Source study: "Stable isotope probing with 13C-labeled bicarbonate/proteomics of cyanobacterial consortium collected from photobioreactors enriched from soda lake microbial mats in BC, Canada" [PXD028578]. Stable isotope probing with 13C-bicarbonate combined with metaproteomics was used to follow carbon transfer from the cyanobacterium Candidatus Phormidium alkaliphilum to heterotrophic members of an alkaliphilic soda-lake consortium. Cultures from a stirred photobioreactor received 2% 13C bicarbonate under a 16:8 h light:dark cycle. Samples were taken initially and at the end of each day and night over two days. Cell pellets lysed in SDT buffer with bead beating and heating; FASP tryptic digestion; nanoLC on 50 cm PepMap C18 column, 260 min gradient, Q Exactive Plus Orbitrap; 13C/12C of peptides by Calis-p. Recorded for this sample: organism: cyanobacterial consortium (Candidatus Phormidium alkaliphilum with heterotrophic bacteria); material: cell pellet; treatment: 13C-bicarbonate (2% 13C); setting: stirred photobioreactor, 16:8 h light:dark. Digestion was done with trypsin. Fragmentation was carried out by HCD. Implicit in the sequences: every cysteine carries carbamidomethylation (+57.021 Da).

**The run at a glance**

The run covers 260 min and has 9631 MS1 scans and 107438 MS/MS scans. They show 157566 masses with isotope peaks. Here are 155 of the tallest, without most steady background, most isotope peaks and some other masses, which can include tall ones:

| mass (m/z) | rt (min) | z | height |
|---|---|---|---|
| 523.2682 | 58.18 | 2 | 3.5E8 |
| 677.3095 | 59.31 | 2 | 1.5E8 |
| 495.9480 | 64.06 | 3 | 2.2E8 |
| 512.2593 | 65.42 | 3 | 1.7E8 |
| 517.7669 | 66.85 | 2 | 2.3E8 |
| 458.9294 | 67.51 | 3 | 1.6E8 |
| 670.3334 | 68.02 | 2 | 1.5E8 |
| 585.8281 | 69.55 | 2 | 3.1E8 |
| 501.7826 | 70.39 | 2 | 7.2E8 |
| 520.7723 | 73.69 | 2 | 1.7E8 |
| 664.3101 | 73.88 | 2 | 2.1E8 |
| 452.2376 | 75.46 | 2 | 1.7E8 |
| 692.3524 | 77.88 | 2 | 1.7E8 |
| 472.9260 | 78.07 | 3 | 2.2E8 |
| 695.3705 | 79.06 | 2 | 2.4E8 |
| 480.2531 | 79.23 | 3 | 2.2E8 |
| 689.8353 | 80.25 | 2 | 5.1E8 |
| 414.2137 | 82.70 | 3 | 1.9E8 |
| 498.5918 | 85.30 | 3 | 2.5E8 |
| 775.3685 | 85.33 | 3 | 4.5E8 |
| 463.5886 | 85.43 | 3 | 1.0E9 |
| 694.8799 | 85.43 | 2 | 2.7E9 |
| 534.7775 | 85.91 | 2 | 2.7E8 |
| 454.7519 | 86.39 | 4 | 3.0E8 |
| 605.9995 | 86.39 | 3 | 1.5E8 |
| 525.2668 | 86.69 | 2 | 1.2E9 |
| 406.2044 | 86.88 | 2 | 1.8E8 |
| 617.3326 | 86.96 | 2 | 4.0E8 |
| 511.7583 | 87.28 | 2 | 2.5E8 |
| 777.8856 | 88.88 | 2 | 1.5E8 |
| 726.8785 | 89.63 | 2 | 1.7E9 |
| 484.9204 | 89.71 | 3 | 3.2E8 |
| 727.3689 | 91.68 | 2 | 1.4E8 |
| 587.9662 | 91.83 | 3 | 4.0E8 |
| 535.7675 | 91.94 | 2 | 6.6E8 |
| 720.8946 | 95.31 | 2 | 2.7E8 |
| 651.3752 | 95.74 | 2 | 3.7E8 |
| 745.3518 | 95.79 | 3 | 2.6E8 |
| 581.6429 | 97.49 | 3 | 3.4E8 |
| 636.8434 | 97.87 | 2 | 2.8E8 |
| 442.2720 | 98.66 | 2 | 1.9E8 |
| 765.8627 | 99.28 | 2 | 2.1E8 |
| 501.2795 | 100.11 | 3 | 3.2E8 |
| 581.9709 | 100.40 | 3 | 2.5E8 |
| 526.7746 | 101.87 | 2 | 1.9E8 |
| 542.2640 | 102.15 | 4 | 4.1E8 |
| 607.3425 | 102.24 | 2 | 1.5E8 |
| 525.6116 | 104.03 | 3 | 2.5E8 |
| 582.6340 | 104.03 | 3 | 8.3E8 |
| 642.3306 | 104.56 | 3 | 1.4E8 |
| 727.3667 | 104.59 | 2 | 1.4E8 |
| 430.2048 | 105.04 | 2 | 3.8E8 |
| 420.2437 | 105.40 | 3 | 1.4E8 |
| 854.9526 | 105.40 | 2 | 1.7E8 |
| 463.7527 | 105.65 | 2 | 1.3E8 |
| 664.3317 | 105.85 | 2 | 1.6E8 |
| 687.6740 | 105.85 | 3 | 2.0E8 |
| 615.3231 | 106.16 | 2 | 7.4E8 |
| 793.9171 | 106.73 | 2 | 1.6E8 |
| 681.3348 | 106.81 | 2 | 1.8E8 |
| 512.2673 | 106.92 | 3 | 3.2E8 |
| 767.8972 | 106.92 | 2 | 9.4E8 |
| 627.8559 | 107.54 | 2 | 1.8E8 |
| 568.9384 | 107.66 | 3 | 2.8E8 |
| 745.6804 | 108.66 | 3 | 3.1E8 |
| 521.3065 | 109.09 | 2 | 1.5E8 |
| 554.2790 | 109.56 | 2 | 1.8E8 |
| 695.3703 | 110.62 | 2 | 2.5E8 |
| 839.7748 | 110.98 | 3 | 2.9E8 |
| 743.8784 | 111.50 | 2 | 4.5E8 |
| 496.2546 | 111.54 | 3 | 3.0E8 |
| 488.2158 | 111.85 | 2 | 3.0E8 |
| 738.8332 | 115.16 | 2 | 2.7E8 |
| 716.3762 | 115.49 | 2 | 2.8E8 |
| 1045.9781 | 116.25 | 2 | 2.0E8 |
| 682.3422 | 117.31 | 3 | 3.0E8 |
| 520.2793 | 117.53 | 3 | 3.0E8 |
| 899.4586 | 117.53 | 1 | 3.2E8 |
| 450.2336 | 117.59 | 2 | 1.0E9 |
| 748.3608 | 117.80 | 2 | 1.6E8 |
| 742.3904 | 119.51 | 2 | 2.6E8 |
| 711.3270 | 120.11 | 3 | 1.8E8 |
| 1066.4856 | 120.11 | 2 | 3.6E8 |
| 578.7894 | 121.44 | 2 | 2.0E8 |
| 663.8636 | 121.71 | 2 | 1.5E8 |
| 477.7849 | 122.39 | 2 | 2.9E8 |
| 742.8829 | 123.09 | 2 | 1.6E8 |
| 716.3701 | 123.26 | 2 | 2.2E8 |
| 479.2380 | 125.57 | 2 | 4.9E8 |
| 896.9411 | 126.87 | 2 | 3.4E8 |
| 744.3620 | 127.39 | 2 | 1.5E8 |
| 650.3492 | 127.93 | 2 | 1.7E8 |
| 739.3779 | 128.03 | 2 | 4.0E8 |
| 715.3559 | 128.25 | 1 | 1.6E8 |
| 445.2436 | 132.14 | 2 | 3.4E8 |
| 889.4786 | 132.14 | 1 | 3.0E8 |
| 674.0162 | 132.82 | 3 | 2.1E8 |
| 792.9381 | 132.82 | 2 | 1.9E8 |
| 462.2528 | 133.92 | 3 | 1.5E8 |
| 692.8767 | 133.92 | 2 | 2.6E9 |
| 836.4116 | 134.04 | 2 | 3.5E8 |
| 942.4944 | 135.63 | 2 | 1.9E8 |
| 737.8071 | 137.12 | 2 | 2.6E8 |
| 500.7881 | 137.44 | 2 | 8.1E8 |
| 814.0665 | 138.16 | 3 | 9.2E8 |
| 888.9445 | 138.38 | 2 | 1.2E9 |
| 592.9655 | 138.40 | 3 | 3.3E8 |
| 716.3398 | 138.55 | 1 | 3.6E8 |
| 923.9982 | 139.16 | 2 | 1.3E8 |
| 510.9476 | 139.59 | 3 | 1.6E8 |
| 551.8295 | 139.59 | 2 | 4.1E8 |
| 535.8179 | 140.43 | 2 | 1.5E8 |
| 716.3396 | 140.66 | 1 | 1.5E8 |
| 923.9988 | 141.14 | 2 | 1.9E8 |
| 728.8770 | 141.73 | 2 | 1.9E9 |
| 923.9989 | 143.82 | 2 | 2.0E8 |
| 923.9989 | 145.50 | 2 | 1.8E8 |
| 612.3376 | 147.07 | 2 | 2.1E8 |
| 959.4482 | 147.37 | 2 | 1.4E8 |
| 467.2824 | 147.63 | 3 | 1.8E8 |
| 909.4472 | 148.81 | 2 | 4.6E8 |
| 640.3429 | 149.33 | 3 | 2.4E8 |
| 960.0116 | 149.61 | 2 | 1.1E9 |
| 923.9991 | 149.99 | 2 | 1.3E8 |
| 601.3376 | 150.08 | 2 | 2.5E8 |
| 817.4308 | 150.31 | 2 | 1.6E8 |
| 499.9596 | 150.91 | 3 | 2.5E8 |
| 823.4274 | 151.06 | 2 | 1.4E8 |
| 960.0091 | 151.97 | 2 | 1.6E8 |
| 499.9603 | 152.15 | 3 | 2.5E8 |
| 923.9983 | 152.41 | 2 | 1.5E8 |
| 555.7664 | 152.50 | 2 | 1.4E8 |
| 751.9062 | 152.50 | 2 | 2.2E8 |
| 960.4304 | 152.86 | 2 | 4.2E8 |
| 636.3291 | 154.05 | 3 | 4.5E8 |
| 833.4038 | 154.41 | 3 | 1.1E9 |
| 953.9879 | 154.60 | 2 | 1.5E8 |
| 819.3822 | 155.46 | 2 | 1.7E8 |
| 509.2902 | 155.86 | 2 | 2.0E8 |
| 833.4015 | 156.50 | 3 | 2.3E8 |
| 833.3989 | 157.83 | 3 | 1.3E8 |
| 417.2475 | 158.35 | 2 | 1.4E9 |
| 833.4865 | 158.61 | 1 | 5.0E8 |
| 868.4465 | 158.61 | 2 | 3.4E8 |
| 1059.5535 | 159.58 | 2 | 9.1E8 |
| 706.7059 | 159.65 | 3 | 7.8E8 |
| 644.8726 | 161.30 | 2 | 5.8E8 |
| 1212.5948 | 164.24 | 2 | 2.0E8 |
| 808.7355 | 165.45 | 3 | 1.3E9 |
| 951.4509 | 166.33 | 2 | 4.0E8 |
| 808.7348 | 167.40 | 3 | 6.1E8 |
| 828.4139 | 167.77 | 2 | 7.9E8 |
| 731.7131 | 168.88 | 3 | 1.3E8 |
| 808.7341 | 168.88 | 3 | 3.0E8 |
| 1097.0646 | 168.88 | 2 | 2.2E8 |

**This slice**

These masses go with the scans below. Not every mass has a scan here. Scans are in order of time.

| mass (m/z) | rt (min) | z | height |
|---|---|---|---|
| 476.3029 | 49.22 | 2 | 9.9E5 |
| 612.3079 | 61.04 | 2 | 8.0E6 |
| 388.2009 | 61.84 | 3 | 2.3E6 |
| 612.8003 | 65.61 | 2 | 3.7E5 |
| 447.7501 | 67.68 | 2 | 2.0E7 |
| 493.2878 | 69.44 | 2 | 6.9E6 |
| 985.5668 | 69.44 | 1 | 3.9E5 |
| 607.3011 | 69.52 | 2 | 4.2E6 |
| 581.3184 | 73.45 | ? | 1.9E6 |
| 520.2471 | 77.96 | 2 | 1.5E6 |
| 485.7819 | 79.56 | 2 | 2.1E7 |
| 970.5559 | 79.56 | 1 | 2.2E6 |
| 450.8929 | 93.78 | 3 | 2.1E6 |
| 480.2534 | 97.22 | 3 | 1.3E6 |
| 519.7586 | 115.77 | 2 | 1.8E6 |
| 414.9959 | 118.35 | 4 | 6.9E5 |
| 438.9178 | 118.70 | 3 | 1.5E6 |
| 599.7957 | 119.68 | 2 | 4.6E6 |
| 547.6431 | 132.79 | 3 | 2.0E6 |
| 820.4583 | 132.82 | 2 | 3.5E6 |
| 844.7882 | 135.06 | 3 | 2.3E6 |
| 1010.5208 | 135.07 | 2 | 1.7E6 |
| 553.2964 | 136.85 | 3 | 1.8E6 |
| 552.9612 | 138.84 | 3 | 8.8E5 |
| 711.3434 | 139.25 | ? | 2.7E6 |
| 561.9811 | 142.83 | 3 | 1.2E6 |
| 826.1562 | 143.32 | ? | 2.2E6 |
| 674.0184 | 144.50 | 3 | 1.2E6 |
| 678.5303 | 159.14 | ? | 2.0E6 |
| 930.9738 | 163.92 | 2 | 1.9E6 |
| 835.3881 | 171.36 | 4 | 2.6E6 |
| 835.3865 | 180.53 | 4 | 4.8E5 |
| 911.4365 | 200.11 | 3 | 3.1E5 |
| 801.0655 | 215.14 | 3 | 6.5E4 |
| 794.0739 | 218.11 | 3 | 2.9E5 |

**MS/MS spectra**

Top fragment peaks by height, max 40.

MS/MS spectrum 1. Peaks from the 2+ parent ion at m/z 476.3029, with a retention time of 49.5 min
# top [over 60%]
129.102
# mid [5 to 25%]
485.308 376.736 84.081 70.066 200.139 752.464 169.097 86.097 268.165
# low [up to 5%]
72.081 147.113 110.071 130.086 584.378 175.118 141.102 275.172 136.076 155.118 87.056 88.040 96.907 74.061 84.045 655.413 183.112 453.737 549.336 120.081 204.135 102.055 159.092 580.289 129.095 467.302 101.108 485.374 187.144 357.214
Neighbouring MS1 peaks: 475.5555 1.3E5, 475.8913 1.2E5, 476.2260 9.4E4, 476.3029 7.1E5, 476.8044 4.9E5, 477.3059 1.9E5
Fragment assignments: {"147.113": "y1+", "204.135": "y2+", "275.172": "y3+", "485.308": "y5+", "584.378": "y6+", "655.413": "y7+", "752.464": "y8+", "376.736": "y8++", "200.139": "b2+", "467.302": "b5+", "129.102": "y1-H2O+", "130.086": "y1-NH3+", "183.112": "b2-NH3+", "268.165": "PAV internal", "549.336": "PAVPLA internal", "70.066": "imm(P)", "72.081": "imm(V)", "84.081": "imm(K-NH3)", "86.097": "imm(L/I)", "101.108": "imm(K)"}
First choice: AKPAVPLAGK (99%)

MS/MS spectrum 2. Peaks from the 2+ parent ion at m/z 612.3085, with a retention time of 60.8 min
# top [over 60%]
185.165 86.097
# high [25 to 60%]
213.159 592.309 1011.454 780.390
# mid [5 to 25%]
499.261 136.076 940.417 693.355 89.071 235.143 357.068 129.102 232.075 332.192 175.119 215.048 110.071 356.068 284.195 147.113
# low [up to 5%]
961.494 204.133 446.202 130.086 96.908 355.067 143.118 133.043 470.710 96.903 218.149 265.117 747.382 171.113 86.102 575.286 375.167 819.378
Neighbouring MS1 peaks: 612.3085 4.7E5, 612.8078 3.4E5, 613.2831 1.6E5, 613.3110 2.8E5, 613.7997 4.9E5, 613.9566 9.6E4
Fragment assignments: {"147.113": "y1+", "218.149": "y2+", "332.192": "y3+", "592.309": "y5+", "693.355": "y6+", "780.390": "y7+", "940.417": "y8+", "470.710": "y8++", "1011.454": "y9+", "213.159": "b2+", "284.195": "b3+", "129.102": "y1-H2O+", "130.086": "y1-NH3+", "575.286": "y5-NH3+", "185.165": "a2+", "143.118": "VA-CO internal", "171.113": "VA internal", "232.075": "AC internal", "375.167": "PYN internal", "446.202": "PYNA internal", "86.097": "imm(L/I)", "133.043": "imm(C(cam))", "136.076": "imm(Y)"}
First choice: IVACSTPYNAK (99%)

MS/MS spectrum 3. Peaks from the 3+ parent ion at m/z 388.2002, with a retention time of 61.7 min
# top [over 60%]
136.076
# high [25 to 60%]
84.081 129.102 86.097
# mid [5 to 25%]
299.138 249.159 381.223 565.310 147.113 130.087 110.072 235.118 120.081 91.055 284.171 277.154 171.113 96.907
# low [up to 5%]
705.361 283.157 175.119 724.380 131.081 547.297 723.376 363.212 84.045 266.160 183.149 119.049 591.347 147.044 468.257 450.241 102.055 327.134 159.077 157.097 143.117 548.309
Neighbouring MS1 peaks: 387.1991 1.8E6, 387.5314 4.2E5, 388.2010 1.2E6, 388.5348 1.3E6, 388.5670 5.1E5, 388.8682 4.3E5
Fragment assignments: {"147.113": "y1+", "284.171": "y2+", "381.223": "y3+", "468.257": "y4+", "565.310": "y5+", "283.157": "y5++", "723.376": "y7+", "327.134": "b2+", "129.102": "y1-H2O+", "130.087": "y1-NH3+", "266.160": "y2-H2O+", "363.212": "y3-H2O+", "450.241": "y4-H2O+", "547.297": "y5-H2O+", "705.361": "y7-H2O+", "299.138": "a2+", "131.081": "GT-CO internal", "143.117": "LG-CO internal", "159.077": "GT internal", "171.113": "LG internal", "235.118": "PH internal", "249.159": "YL-CO internal", "277.154": "YL internal", "84.081": "imm(K-NH3)", "86.097": "imm(L/I)", "110.072": "imm(H)", "136.076": "imm(Y)"}
First choice: YYLGTPSPHK (99%)

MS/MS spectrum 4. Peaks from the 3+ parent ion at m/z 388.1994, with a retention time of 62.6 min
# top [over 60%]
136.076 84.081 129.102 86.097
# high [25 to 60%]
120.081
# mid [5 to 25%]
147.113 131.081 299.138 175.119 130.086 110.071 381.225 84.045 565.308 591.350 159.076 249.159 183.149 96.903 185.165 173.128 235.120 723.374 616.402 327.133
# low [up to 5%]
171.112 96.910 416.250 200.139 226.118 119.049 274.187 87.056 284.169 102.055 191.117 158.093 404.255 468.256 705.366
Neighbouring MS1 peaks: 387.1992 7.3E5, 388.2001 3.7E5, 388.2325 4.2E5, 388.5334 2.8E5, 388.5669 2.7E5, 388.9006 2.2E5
The same precursor as scan 3. The peaks in common include scan 3's b2+, y1+, y2+, y3+, y4+, y5+ and y7+.
Fragment assignments: {"147.113": "y1+", "284.169": "y2+", "381.225": "y3+", "191.117": "y3++", "468.256": "y4+", "565.308": "y5+", "723.374": "y7+", "327.133": "b2+", "129.102": "y1-H2O+", "130.086": "y1-NH3+", "226.118": "y4-NH3++", "705.366": "y7-H2O+", "299.138": "a2+", "131.081": "GT-CO internal", "159.076": "GT internal", "171.112": "LG internal", "235.120": "PH internal", "84.081": "imm(K-NH3)", "86.097": "imm(L/I)", "110.071": "imm(H)", "136.076": "imm(Y)"}
First choice: YYLGTPSPHK (99%)

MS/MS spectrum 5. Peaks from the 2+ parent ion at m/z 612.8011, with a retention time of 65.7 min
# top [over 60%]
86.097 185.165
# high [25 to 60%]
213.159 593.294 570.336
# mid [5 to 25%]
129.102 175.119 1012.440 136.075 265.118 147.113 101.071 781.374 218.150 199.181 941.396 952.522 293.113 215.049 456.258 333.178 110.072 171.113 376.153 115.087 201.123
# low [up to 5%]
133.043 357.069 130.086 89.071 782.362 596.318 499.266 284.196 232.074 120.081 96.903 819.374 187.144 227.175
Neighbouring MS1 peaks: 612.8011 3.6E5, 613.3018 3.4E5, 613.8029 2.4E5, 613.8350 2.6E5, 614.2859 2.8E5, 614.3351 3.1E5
Compared with scan 2, this peptide measures about 0.99 Da heavier. Recurring here: scan 2's b2+, b3+, y1+ and y2+. Moved by the same mass: scan 2's y3+ to 333.178, y5+ to 593.294, y7+ to 781.374, y8+ to 941.396, y9+ to 1012.440.
Fragment assignments: {"147.113": "y1+", "218.150": "y2+", "333.178": "y3+", "593.294": "y5+", "781.374": "y7+", "941.396": "y8+", "1012.440": "y9+", "213.159": "b2+", "284.196": "b3+", "129.102": "y1-H2O+", "130.086": "y1-NH3+", "201.123": "y2-NH3+", "185.165": "a2+", "171.113": "VA internal", "232.074": "AC internal", "376.153": "PYN(+0.98) internal", "86.097": "imm(L/I)", "133.043": "imm(C(cam))", "136.075": "imm(Y)"}
First choice: IVACSTPYN(+0.98)AK (99%)

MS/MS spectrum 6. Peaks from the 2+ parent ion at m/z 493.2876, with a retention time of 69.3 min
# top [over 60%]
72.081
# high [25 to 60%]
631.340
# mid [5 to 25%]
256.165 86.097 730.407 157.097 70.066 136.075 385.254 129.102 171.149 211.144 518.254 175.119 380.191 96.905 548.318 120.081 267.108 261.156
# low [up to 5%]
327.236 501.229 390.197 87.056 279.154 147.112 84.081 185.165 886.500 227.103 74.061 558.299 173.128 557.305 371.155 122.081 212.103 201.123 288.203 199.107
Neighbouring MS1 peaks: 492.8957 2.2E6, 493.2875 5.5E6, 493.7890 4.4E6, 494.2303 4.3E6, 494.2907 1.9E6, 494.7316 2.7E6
Fragment assignments: {"147.112": "y1+", "261.156": "y3+", "390.197": "y4+", "518.254": "y5+", "631.340": "y6+", "730.407": "y7+", "886.500": "y9+", "157.097": "b2+", "256.165": "b3+", "501.229": "y5-NH3+", "129.102": "a2+", "72.081": "imm(V)", "84.081": "imm(K-NH3)", "86.097": "imm(L/I)"}
First choice: VGVVIQEGGK (99%)

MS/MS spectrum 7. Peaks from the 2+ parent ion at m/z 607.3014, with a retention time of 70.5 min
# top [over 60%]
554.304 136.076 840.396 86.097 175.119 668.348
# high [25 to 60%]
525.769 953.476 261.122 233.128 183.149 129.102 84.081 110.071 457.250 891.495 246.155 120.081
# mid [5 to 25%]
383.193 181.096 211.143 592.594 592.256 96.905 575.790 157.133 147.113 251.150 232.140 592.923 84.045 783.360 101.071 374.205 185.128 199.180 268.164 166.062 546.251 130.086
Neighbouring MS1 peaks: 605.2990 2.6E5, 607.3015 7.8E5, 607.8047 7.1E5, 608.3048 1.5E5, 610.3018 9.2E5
Fragment assignments: {"457.250": "y4+", "554.304": "y5+", "668.348": "y6+", "783.360": "y7+", "840.396": "y8+", "953.476": "y9+", "525.769": "y10++", "261.122": "b2+", "374.205": "b3+", "546.251": "b5+", "233.128": "a2+", "183.149": "PL-CO internal", "211.143": "PL internal", "268.164": "PLG internal", "383.193": "PLGD internal", "84.045": "imm(Q-NH3)", "86.097": "imm(L/I)", "101.071": "imm(Q)", "136.076": "imm(Y)"}
First choice: YPLGDNPPRGQ (99%)

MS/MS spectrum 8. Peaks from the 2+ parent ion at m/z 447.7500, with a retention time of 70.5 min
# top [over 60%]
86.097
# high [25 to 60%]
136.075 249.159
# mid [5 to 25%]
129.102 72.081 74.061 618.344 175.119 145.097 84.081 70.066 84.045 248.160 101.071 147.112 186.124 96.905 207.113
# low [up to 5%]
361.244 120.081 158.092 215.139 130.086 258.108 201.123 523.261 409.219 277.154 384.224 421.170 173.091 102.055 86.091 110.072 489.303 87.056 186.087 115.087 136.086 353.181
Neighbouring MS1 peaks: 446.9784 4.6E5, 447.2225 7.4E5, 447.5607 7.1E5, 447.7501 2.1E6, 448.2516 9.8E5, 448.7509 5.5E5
Fragment assignments: {"147.112": "y1+", "248.160": "y2+", "361.244": "y3+", "489.303": "y4+", "618.344": "y5+", "277.154": "b2+", "129.102": "y1-H2O+", "130.086": "y1-NH3+", "249.159": "a2+", "215.139": "LT internal", "258.108": "EQ internal", "421.170": "YEQ internal", "74.061": "imm(T)", "84.045": "imm(E-H2O)", "84.081": "imm(K-NH3)", "86.097": "imm(L/I)", "101.071": "imm(Q)", "102.055": "imm(E)", "136.075": "imm(Y)"}
First choice: LYEQLTK (98%)

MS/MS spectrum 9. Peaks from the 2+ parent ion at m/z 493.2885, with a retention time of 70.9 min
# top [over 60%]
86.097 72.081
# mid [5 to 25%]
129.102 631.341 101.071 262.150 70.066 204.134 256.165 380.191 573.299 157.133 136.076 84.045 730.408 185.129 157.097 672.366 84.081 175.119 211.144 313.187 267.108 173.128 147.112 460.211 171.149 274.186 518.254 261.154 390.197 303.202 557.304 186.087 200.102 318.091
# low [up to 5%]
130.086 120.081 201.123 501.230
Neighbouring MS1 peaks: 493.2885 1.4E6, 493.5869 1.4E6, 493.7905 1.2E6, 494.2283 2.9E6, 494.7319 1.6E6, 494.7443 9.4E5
The same precursor as scan 6, but 2 min later. Shared peaks include scan 6's b2+, b3+, y1+, y3+, y4+, y5+, y6+ and y7+.
Fragment assignments: {"147.112": "y1+", "204.134": "y2+", "261.154": "y3+", "390.197": "y4+", "518.254": "y5+", "631.341": "y6+", "730.408": "y7+", "157.097": "b2+", "256.165": "b3+", "130.086": "y1-NH3+", "501.230": "y5-NH3+", "129.102": "a2+", "72.081": "imm(V)", "84.045": "imm(E-H2O)", "84.081": "imm(K-NH3)", "86.097": "imm(L/I)", "101.071": "imm(Q)"}
First choice: VGVVIQEGGK (99%)

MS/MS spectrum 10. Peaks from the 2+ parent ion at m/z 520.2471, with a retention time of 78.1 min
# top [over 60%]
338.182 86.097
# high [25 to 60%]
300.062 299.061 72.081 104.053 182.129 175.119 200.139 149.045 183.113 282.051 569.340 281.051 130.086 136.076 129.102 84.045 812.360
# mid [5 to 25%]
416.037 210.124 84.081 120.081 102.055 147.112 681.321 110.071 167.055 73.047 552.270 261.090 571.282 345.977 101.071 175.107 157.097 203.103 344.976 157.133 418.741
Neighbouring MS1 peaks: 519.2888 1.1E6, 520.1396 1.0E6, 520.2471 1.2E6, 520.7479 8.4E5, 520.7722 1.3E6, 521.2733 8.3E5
Fragment assignments: {"175.119": "y1+", "338.182": "y2+", "681.321": "y5+", "812.360": "y6+", "210.124": "b2-H2O+", "101.071": "a1+", "200.139": "a2+", "72.081": "imm(V)", "84.045": "imm(E-H2O)", "102.055": "imm(E)", "104.053": "imm(M)", "136.076": "imm(Y)"}
First choice: QVMEVDYR (99%)

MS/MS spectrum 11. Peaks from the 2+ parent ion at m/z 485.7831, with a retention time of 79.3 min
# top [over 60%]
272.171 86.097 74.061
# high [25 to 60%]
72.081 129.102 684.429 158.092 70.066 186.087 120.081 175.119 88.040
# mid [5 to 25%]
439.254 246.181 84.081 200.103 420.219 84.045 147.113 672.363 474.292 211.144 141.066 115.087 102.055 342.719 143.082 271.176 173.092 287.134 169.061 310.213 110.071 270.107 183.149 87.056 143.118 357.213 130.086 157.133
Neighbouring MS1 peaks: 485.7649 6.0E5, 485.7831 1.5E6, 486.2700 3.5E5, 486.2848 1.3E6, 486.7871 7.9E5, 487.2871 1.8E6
Fragment assignments: {"147.113": "y1+", "246.181": "y2+", "474.292": "y4+", "684.429": "y6+", "342.719": "y6++", "186.087": "b2+", "287.134": "b3+", "129.102": "y1-H2O+", "130.086": "y1-NH3+", "357.213": "y3-H2O+", "169.061": "b2-NH3+", "270.107": "b3-NH3+", "87.056": "a1+", "158.092": "a2+", "173.092": "AT internal", "183.149": "PL-CO internal", "211.144": "PL internal", "310.213": "PLV internal", "439.254": "PLVE internal", "70.066": "imm(P)", "72.081": "imm(V)", "74.061": "imm(T)", "84.045": "imm(E-H2O)", "84.081": "imm(K-NH3)", "86.097": "imm(L/I)", "102.055": "imm(E)"}
First choice: NATPLVEVK (99%)

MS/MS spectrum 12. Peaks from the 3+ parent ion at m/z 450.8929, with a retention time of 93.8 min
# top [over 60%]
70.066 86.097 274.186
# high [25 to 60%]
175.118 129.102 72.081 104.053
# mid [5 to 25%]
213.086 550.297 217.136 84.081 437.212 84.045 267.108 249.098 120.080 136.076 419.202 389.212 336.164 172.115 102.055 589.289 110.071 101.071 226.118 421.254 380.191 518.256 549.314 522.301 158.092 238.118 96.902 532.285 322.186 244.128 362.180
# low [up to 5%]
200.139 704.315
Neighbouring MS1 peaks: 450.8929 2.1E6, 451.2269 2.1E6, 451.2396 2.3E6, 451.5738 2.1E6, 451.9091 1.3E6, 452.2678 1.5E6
Fragment assignments: {"175.118": "y1+", "274.186": "y2+", "389.212": "y3+", "518.256": "y4+", "589.289": "y5+", "704.315": "y6+", "267.108": "b2+", "380.191": "b3+", "437.212": "b4+", "550.297": "b5+", "158.092": "y1-NH3+", "249.098": "b2-H2O+", "362.180": "b3-H2O+", "419.202": "b4-H2O+", "532.285": "b5-H2O+", "102.055": "a1+", "522.301": "a5+", "213.086": "PD internal", "421.254": "HLGL internal", "70.066": "imm(P)", "72.081": "imm(V)", "84.045": "imm(E-H2O)", "86.097": "imm(L/I)", "110.071": "imm(H)"}
First choice: EHLGLPDAEDVR (99%)

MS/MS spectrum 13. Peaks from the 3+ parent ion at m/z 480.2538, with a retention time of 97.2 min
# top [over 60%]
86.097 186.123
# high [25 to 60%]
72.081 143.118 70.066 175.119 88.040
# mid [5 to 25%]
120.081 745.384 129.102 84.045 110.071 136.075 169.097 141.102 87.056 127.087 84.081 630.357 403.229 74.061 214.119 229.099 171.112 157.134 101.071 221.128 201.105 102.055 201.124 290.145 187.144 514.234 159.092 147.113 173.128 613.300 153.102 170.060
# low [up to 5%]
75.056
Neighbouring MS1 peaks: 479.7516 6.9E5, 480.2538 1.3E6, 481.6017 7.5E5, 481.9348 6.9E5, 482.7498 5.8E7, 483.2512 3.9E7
Fragment assignments: {"175.119": "y1+", "290.145": "y2+", "514.234": "y4+", "613.300": "y5+", "171.112": "b2+", "153.102": "b2-H2O+", "143.118": "a2+", "201.105": "PM-CO internal", "229.099": "PM internal", "70.066": "imm(P)", "72.081": "imm(V)", "74.061": "imm(T)", "86.097": "imm(L/I)", "87.056": "imm(N)", "88.040": "imm(D)", "110.071": "imm(H)"}
First choice: GINTPMVIVSHDR (90%)

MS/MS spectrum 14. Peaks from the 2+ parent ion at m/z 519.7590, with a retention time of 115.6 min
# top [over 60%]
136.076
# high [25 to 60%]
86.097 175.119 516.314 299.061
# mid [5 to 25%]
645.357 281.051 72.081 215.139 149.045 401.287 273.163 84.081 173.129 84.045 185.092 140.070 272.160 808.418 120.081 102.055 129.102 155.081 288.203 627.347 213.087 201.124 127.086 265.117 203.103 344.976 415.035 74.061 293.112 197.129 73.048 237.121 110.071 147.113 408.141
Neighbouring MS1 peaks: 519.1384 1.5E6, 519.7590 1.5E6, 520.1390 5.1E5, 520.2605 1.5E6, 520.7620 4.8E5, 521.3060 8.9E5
Fragment assignments: {"175.119": "y1+", "288.203": "y2+", "401.287": "y3+", "516.314": "y4+", "645.357": "y5+", "808.418": "y6+", "627.347": "y5-H2O+", "213.087": "b2-H2O+", "102.055": "a1+", "203.103": "a2+", "237.121": "TY-CO internal", "265.117": "TY internal", "293.112": "YE internal", "408.141": "YED internal", "74.061": "imm(T)", "84.045": "imm(E-H2O)", "86.097": "imm(L/I)", "136.076": "imm(Y)"}
First choice: ETYEDLLR (99%)

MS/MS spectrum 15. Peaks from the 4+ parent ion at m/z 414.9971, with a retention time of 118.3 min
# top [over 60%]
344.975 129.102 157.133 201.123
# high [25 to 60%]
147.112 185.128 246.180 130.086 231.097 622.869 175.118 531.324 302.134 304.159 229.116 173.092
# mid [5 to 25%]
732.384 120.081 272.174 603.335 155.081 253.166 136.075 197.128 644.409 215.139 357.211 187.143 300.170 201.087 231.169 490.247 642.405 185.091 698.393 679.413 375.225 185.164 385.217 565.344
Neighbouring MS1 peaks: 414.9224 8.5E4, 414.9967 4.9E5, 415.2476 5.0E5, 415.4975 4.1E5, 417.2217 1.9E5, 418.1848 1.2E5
Fragment assignments: {"147.112": "y1+", "246.180": "y2+", "375.225": "y3+", "490.247": "y4+", "603.335": "y5+", "622.869": "y10++", "679.413": "y11++", "229.116": "b2+", "129.102": "y1-H2O+", "130.086": "y1-NH3+", "357.211": "y3-H2O+", "201.123": "a2+", "120.081": "imm(F)"}
First choice: VEAIIRPFKLDEVK (99%)

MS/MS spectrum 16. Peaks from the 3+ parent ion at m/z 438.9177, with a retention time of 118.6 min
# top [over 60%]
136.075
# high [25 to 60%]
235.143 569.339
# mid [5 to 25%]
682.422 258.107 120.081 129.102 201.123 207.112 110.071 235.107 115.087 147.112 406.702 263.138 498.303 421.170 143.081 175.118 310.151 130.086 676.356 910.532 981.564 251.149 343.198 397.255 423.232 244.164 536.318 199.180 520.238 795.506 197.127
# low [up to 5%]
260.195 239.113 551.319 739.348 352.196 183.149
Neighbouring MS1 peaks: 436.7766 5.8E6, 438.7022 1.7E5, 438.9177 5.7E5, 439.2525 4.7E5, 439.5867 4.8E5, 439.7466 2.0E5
Fragment assignments: {"147.112": "y1+", "260.195": "y2+", "397.255": "y3+", "498.303": "y4+", "569.339": "y5+", "682.422": "y6+", "795.506": "y7+", "981.564": "y9+", "263.138": "b2+", "520.238": "b5+", "129.102": "y1-H2O+", "130.086": "y1-NH3+", "235.143": "a2+", "207.112": "YA-CO internal", "235.107": "YA internal", "239.113": "TH internal", "251.149": "HL internal", "258.107": "AGE internal", "310.151": "ATH internal", "352.196": "THL internal", "421.170": "YAGE internal", "423.232": "LATH internal", "110.071": "imm(H)", "136.075": "imm(Y)"}
First choice: VYAGEILATHLK (99%)

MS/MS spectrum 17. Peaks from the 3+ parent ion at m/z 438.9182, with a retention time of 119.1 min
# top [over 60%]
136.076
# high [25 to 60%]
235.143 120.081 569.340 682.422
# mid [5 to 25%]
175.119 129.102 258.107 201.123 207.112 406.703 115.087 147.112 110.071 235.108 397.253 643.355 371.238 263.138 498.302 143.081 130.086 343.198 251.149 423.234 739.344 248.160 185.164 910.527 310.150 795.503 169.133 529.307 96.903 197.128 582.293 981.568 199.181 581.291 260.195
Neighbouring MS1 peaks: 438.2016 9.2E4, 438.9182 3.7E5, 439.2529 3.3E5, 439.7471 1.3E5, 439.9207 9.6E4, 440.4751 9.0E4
Same precursor as scan 16. The peaks in common include scan 16's y1+, y2+, y3+, y4+, y5+, y6+, y7+ and y9+.
Fragment assignments: {"147.112": "y1+", "260.195": "y2+", "397.253": "y3+", "498.302": "y4+", "569.340": "y5+", "682.422": "y6+", "795.503": "y7+", "981.568": "y9+", "263.138": "b2+", "129.102": "y1-H2O+", "130.086": "y1-NH3+", "235.143": "a2+", "207.112": "YA-CO internal", "235.108": "YA internal", "251.149": "HL internal", "258.107": "AGE internal", "310.150": "ATH internal", "423.234": "LATH internal", "110.071": "imm(H)", "136.076": "imm(Y)"}
First choice: VYAGEILATHLK (99%)

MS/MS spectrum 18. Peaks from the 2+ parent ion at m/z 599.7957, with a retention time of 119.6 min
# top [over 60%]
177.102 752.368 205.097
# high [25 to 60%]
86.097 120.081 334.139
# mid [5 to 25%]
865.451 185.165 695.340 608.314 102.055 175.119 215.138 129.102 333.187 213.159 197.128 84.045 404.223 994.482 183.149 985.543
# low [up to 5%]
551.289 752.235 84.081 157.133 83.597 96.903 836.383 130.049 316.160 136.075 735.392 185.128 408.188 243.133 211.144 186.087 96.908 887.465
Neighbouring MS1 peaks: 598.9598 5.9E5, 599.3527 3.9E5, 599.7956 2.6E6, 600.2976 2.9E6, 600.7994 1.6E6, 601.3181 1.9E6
Fragment assignments: {"175.119": "y1+", "333.187": "y3+", "404.223": "y4+", "551.289": "y5+", "608.314": "y6+", "695.340": "y7+", "752.368": "y8+", "865.451": "y9+", "205.097": "b2+", "334.139": "b3+", "316.160": "y3-NH3+", "177.102": "a2+", "215.138": "EI-CO internal", "243.133": "EI internal", "84.045": "imm(E-H2O)", "86.097": "imm(L/I)", "102.055": "imm(E)", "120.081": "imm(F)"}
First choice: GFEIGSGFAGTR (99%)

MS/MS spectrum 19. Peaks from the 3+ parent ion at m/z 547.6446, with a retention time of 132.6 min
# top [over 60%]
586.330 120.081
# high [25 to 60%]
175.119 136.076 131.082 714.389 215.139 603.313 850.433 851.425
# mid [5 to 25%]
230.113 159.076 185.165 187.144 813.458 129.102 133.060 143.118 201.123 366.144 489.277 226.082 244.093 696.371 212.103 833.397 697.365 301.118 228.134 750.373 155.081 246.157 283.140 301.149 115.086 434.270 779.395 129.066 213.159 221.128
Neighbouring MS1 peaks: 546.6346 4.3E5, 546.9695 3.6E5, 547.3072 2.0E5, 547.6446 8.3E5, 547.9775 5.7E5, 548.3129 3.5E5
Fragment assignments: {"175.119": "y1+", "489.277": "y5+", "586.330": "y6+", "813.458": "y8+", "159.076": "b2+", "230.113": "b3+", "301.149": "b4+", "697.365": "y7-NH3+", "212.103": "b3-H2O+", "283.140": "b4-H2O+", "696.371": "b9-H2O+", "131.082": "a2+", "129.066": "AG internal", "155.081": "PG internal", "185.165": "IV-CO internal", "187.144": "IT-CO internal", "201.123": "SI internal", "213.159": "IV internal", "215.139": "IT internal", "228.134": "VQ internal"}
First choice: SAAAAGITAIVQPGGSIR at M+1 (90%)

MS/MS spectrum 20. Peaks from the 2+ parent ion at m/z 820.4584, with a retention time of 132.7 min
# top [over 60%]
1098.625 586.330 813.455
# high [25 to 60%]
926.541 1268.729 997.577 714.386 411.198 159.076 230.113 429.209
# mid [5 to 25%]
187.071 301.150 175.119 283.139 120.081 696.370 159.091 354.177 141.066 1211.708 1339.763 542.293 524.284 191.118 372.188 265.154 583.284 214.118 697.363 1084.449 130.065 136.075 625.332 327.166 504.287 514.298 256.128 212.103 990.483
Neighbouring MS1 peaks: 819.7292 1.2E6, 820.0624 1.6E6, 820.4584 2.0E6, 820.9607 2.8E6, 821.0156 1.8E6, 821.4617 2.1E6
Fragment assignments: {"175.119": "y1+", "586.330": "y6+", "813.455": "y8+", "997.577": "y10+", "1098.625": "y11+", "1211.708": "y12+", "1268.729": "y13+", "1339.763": "y14+", "159.076": "b2+", "230.113": "b3+", "301.150": "b4+", "372.188": "b5+", "429.209": "b6+", "542.293": "b7+", "697.363": "y7-NH3+", "141.066": "b2-H2O+", "212.103": "b3-H2O+", "283.139": "b4-H2O+", "354.177": "b5-H2O+", "411.198": "b6-H2O+", "524.284": "b7-H2O+", "625.332": "b8-H2O+", "696.370": "b9-H2O+", "514.298": "a7+", "214.118": "AAA internal"}
First choice: SAAAAGITAIVQPGGSIR (99%)

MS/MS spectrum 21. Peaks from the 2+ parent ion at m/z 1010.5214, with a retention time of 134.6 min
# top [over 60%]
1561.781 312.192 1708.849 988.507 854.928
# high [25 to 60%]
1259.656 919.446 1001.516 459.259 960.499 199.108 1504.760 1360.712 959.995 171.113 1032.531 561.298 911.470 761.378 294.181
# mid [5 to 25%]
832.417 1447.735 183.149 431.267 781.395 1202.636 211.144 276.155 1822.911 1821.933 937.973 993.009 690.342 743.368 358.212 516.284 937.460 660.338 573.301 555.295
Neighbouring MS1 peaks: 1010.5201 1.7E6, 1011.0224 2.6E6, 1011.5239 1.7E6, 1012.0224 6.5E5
Fragment assignments: {"276.155": "y2+", "561.298": "y4+", "690.342": "y5+", "832.417": "y7+", "919.446": "y8+", "1032.531": "y9+", "1202.636": "y11+", "1360.712": "y13+", "1447.735": "y14+", "1504.760": "y15+", "1561.781": "y16+", "781.395": "y16++", "1708.849": "y17+", "854.928": "y17++", "1821.933": "y18+", "911.470": "y18++", "959.995": "y19++", "199.108": "b2+", "312.192": "b3+", "459.259": "b4+", "516.284": "b5+", "573.301": "b6+", "660.338": "b7+", "761.378": "b8+", "988.507": "b11+", "1259.656": "b14+", "937.460": "b19++", "294.181": "b3-H2O+", "555.295": "b6-H2O+", "743.368": "b8-H2O+", "171.113": "a2+", "431.267": "a4+", "1001.516": "precursor-H2O++", "183.149": "PI-CO internal", "211.144": "PI internal", "358.212": "PIF internal", "960.499": "y19++ isotope"}
First choice: TPIFGGSTGGLLSAAEREEK (99%)

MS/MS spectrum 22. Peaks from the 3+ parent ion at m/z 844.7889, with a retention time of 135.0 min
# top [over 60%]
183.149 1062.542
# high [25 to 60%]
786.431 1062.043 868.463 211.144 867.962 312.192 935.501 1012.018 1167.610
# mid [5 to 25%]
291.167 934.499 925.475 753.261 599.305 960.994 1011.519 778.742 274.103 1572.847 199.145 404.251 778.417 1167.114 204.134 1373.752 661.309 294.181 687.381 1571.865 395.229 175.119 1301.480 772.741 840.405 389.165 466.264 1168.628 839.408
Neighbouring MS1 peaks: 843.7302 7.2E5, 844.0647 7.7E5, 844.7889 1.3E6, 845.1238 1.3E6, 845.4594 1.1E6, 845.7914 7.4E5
Fragment assignments: {"204.134": "y2+", "291.167": "y3+", "404.251": "y4+", "1373.752": "y13+", "687.381": "y13++", "1571.865": "y15+", "786.431": "y15++", "867.962": "y16++", "925.475": "y17++", "960.994": "y18++", "1011.519": "y19++", "1062.043": "y20++", "1167.114": "y22++", "199.145": "b2+", "294.181": "PIT-H2O internal", "312.192": "PIT internal", "389.165": "TTAD internal", "599.305": "PITTAD internal", "868.463": "y16++ isotope", "1012.018": "y19++ isotope", "1062.542": "y20++ isotope", "1167.610": "y22++ isotope"}
First choice: VVPITTADYPTPAQRPAYSVLSGK at M+1 (90%)

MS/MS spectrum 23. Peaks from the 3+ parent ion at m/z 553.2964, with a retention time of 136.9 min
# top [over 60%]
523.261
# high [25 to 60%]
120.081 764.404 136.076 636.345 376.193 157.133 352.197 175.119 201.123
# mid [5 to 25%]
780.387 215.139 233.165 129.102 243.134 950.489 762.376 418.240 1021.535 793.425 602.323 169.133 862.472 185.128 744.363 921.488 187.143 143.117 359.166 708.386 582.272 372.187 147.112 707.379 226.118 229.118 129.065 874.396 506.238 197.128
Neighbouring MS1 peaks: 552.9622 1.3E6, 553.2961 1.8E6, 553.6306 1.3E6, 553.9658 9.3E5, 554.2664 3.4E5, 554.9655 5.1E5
Fragment assignments: {"175.119": "y1+", "376.193": "y3+", "523.261": "y4+", "636.345": "y5+", "707.379": "y6+", "764.404": "y7+", "215.139": "b2+", "352.197": "b3+", "780.387": "b7+", "950.489": "b9+", "1021.535": "b10+", "359.166": "y3-NH3+", "506.238": "y4-NH3+", "197.128": "b2-H2O+", "762.376": "b7-H2O+", "187.143": "a2+", "129.065": "GA internal", "157.133": "AL-CO internal", "185.128": "AL internal", "120.081": "imm(F)", "708.386": "y6+ isotope"}
First choice: TLHPETTLGALFNSR at M+1 (99%)

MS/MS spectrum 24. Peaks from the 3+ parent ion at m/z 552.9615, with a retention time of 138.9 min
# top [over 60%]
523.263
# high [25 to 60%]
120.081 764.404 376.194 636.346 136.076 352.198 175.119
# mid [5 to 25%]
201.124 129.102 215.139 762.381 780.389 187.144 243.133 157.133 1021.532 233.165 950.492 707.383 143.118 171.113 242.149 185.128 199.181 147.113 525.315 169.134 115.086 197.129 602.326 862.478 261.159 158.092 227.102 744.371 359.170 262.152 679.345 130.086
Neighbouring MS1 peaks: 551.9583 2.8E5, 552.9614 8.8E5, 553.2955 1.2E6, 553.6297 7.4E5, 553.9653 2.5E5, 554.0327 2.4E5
Fragment assignments: {"175.119": "y1+", "262.152": "y2+", "376.194": "y3+", "523.263": "y4+", "636.346": "y5+", "707.383": "y6+", "764.404": "y7+", "215.139": "b2+", "352.198": "b3+", "679.345": "b6+", "780.389": "b7+", "950.492": "b9+", "1021.532": "b10+", "158.092": "y1-NH3+", "359.170": "y3-NH3+", "197.129": "b2-H2O+", "762.381": "b7-H2O+", "187.144": "a2+", "143.118": "LG-CO internal", "157.133": "AL-CO internal", "171.113": "LG internal", "185.128": "AL internal", "227.102": "PE internal", "233.165": "LF-CO internal", "242.149": "LGA internal", "261.159": "LF internal", "120.081": "imm(F)"}
First choice: TLHPETTLGALFNSR (99%)

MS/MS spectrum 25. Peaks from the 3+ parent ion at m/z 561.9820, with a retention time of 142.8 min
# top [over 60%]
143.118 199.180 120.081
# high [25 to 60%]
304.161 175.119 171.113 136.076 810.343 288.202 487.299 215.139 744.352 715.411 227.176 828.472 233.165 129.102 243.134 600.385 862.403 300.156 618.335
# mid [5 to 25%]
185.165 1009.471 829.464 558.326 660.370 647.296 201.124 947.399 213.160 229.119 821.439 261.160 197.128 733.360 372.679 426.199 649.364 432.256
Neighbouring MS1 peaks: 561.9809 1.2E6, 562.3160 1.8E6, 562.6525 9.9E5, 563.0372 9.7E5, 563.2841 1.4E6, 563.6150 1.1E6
Fragment assignments: {"175.119": "y1+", "487.299": "y4+", "600.385": "y5+", "715.411": "y6+", "171.113": "b2+", "300.156": "b3+", "143.118": "a2+"}
First choice: GLEILDNTIDIPSKR (90%)

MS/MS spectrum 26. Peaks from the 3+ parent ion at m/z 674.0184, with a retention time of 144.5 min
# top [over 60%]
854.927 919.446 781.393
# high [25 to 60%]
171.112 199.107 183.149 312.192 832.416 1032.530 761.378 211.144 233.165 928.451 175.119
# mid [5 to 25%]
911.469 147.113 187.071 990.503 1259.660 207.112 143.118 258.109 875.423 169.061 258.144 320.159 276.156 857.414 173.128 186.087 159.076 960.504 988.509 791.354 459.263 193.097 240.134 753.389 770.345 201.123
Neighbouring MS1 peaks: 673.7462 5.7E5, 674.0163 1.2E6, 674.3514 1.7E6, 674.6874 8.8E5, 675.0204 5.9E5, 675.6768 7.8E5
Same neutral mass as scan 21, at another charge, but 10 min later. Shared peaks include that scan's b14+, y2+, y7+, y8+, y9+, y16++, y17++ and y18++.
Fragment assignments: {"147.113": "y1+", "276.156": "y2+", "832.416": "y7+", "919.446": "y8+", "1032.530": "y9+", "781.393": "y16++", "854.927": "y17++", "911.469": "y18++", "199.107": "b2+", "312.192": "b3+", "459.263": "b4+", "761.378": "b8+", "875.423": "b10+", "988.509": "b11+", "1259.660": "b14+", "258.144": "y2-H2O+", "857.414": "b10-H2O+", "171.112": "a2+", "159.076": "TG internal", "173.128": "LS-CO internal", "183.149": "PI-CO internal", "201.123": "LS internal", "211.144": "PI internal"}
First choice: TPIFGGSTGGLLSAAEREEK (99%)

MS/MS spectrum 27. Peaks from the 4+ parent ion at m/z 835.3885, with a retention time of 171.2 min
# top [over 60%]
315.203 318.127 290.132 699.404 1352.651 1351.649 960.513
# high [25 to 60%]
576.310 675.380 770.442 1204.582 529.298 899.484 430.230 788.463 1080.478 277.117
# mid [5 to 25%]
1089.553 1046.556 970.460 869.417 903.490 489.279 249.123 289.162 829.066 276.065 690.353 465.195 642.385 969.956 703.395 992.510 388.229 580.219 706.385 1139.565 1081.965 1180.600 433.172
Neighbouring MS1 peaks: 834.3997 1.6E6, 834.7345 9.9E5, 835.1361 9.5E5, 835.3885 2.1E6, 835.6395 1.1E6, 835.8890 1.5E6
Fragment assignments: {"315.203": "y3+", "430.230": "y4+", "529.298": "y5+", "642.385": "y6+", "699.404": "y7+", "770.442": "y8+", "960.513": "b8+", "1180.600": "b10+", "1080.478": "b19++"}
First choice: VKEKDFNVGYNAAN(+0.98)GEFCDM(+15.99)FDAGIVDPAK (70%); or VKEKDFNVGYN(+0.98)AANGEFCDM(+15.99)FDAGIVDPAK (10%); or VKEKDFNVGYNAANGEFCDM(+15.99)FDAGIVDPAK at M+1 (5%)
The 1 Da shift has two readings: isotope or deamidation.

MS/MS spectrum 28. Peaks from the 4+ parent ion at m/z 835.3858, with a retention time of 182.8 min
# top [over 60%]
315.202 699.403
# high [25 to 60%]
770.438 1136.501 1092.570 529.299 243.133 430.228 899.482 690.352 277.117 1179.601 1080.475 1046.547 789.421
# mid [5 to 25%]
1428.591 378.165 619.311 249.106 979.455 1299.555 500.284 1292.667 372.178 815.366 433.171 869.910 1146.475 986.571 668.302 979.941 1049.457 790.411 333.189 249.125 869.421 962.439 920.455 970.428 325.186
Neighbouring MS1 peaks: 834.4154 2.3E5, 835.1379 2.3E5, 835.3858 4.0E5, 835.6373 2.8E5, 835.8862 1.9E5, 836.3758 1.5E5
Fragment assignments: {"315.202": "y3+", "430.228": "y4+", "529.299": "y5+", "699.403": "y7+", "770.438": "y8+", "1080.475": "b19++", "970.428": "b26+++"}
First choice: VKEKDFNVGYNAAN(+0.98)GEFCDM(+15.99)FDAGIVDPAK (30%); or VKEKDFNVGYNAANGEFCDM(+15.99)FDAGIVDPAK at M+1 (15%); or VKEKDFNVGYN(+0.98)AANGEFCDM(+15.99)FDAGIVDPAK (5%); or VKEKDFN(+0.98)VGYNAANGEFCDM(+15.99)FDAGIVDPAK (5%)
The 1 Da shift has two readings: isotope or deamidation.

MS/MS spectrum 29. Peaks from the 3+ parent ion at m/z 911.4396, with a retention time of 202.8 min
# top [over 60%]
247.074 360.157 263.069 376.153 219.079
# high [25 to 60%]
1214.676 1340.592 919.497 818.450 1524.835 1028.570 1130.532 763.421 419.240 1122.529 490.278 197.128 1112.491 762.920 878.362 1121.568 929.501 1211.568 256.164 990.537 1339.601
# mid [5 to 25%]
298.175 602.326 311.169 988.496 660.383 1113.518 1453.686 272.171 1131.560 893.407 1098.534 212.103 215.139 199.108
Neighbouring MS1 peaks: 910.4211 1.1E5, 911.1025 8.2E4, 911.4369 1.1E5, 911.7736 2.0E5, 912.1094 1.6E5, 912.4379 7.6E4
Fragment assignments: {"419.240": "y3+", "490.278": "y4+", "660.383": "y6+", "818.450": "y8+", "919.497": "y9+", "990.537": "y10+", "1121.568": "y11+", "1122.529": "y21++", "1113.518": "y21-H2O++", "1112.491": "b21-NH3++"}
First choice: EMLLPDDEHAN(+0.98)VIMMATGTGIAPFR at M+2 (90%)

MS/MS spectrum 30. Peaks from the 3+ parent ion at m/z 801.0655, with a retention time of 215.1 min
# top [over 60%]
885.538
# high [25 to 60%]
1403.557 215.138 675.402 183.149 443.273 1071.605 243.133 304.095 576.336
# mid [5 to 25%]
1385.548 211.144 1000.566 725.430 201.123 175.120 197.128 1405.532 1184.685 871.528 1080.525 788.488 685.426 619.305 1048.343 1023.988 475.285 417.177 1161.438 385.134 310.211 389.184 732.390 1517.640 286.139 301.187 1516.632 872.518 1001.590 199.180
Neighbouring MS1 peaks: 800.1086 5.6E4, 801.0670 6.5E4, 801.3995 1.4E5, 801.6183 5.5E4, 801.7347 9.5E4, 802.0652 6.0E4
Fragment assignments: {"475.285": "y5+", "576.336": "y6+", "675.402": "y7+", "788.488": "y8+", "885.538": "y9+", "443.273": "y9++", "243.133": "b2+", "1403.557": "b12+", "1516.632": "b13+", "201.123": "y4-NH3++", "1385.548": "b12-H2O+", "215.138": "a2+", "183.149": "IP-CO internal", "211.144": "IP internal", "310.211": "PIV internal", "417.177": "DFPG internal", "1517.640": "b13+ isotope"}
First choice: ELLSEYDFPGDDIPIVTGSALK with a sodium ion in place of a proton (+21.982 Da) (unlocalised) (40%)

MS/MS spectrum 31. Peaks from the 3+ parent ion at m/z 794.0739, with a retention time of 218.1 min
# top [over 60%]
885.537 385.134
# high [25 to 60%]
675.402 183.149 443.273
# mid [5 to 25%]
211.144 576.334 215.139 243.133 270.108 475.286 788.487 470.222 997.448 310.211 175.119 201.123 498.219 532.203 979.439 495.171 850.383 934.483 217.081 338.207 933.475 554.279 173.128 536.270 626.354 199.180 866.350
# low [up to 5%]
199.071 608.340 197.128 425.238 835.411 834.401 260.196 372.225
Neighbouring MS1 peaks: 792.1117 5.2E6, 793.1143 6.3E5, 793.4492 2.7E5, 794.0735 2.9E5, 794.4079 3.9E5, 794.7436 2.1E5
Fragment assignments: {"260.196": "y2+", "475.286": "y5+", "576.334": "y6+", "675.402": "y7+", "338.207": "y7++", "788.487": "y8+", "885.537": "y9+", "443.273": "y9++", "243.133": "b2+", "850.383": "b7+", "997.448": "b8+", "201.123": "y4-NH3++", "425.238": "b4-H2O+", "554.279": "b5-H2O+", "979.439": "b8-H2O+", "215.139": "a2+", "183.149": "IP-CO internal", "199.071": "SE-H2O internal", "211.144": "IP internal", "217.081": "SE internal", "270.108": "PGD internal", "310.211": "PIV internal", "385.134": "PGDD internal", "495.171": "SEYD internal", "498.219": "PGDDI internal"}
First choice: ELLSEYDFPGDDIPIVTGSALK at M+1 (90%)

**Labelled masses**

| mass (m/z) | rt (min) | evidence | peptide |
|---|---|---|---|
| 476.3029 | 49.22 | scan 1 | AKPAVPLAGK |
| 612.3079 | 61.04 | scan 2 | IVACSTPYNAK |
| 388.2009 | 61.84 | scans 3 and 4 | YYLGTPSPHK |
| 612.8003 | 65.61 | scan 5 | IVACSTPYN(+0.98)AK |
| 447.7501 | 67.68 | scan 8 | LYEQLTK |
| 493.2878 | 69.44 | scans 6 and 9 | VGVVIQEGGK |
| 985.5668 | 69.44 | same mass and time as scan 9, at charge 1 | VGVVIQEGGK |
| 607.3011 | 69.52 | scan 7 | YPLGDNPPRGQ |
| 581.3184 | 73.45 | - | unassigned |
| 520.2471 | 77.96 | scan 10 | QVMEVDYR |
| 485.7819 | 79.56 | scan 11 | NATPLVEVK |
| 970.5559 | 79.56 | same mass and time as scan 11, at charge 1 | NATPLVEVK |
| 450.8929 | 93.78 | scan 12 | EHLGLPDAEDVR |
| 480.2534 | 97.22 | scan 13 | GINTPMVIVSHDR |
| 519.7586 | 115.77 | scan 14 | ETYEDLLR |
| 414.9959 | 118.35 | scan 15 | VEAIIRPFKLDEVK |
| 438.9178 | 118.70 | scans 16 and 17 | VYAGEILATHLK |
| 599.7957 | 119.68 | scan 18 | GFEIGSGFAGTR |
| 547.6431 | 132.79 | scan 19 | SAAAAGITAIVQPGGSIR at M+1 |
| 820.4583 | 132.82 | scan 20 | SAAAAGITAIVQPGGSIR |
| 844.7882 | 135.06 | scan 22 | VVPITTADYPTPAQRPAYSVLSGK at M+1 |
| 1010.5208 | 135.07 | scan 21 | TPIFGGSTGGLLSAAEREEK |
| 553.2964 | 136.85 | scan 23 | TLHPETTLGALFNSR at M+1 |
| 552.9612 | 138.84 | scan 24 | TLHPETTLGALFNSR |
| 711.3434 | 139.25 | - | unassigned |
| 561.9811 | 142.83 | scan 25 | GLEILDNTIDIPSKR |
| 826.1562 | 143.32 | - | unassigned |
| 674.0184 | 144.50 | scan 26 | TPIFGGSTGGLLSAAEREEK |
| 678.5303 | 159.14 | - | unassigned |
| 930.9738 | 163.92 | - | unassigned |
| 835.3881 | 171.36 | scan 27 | VKEKDFNVGYNAAN(+0.98)GEFCDM(+15.99)FDAGIVDPAK (uncertain) |
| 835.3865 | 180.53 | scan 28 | VKEKDFNVGYNAAN(+0.98)GEFCDM(+15.99)FDAGIVDPAK (only a guess) |
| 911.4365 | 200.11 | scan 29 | EMLLPDDEHAN(+0.98)VIMMATGTGIAPFR at M+2 |
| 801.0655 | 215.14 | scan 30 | ELLSEYDFPGDDIPIVTGSALK, carrying a sodium ion in place of a proton (+21.982 Da) at an undetermined site (only a guess) |
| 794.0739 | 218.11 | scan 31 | ELLSEYDFPGDDIPIVTGSALK at M+1 |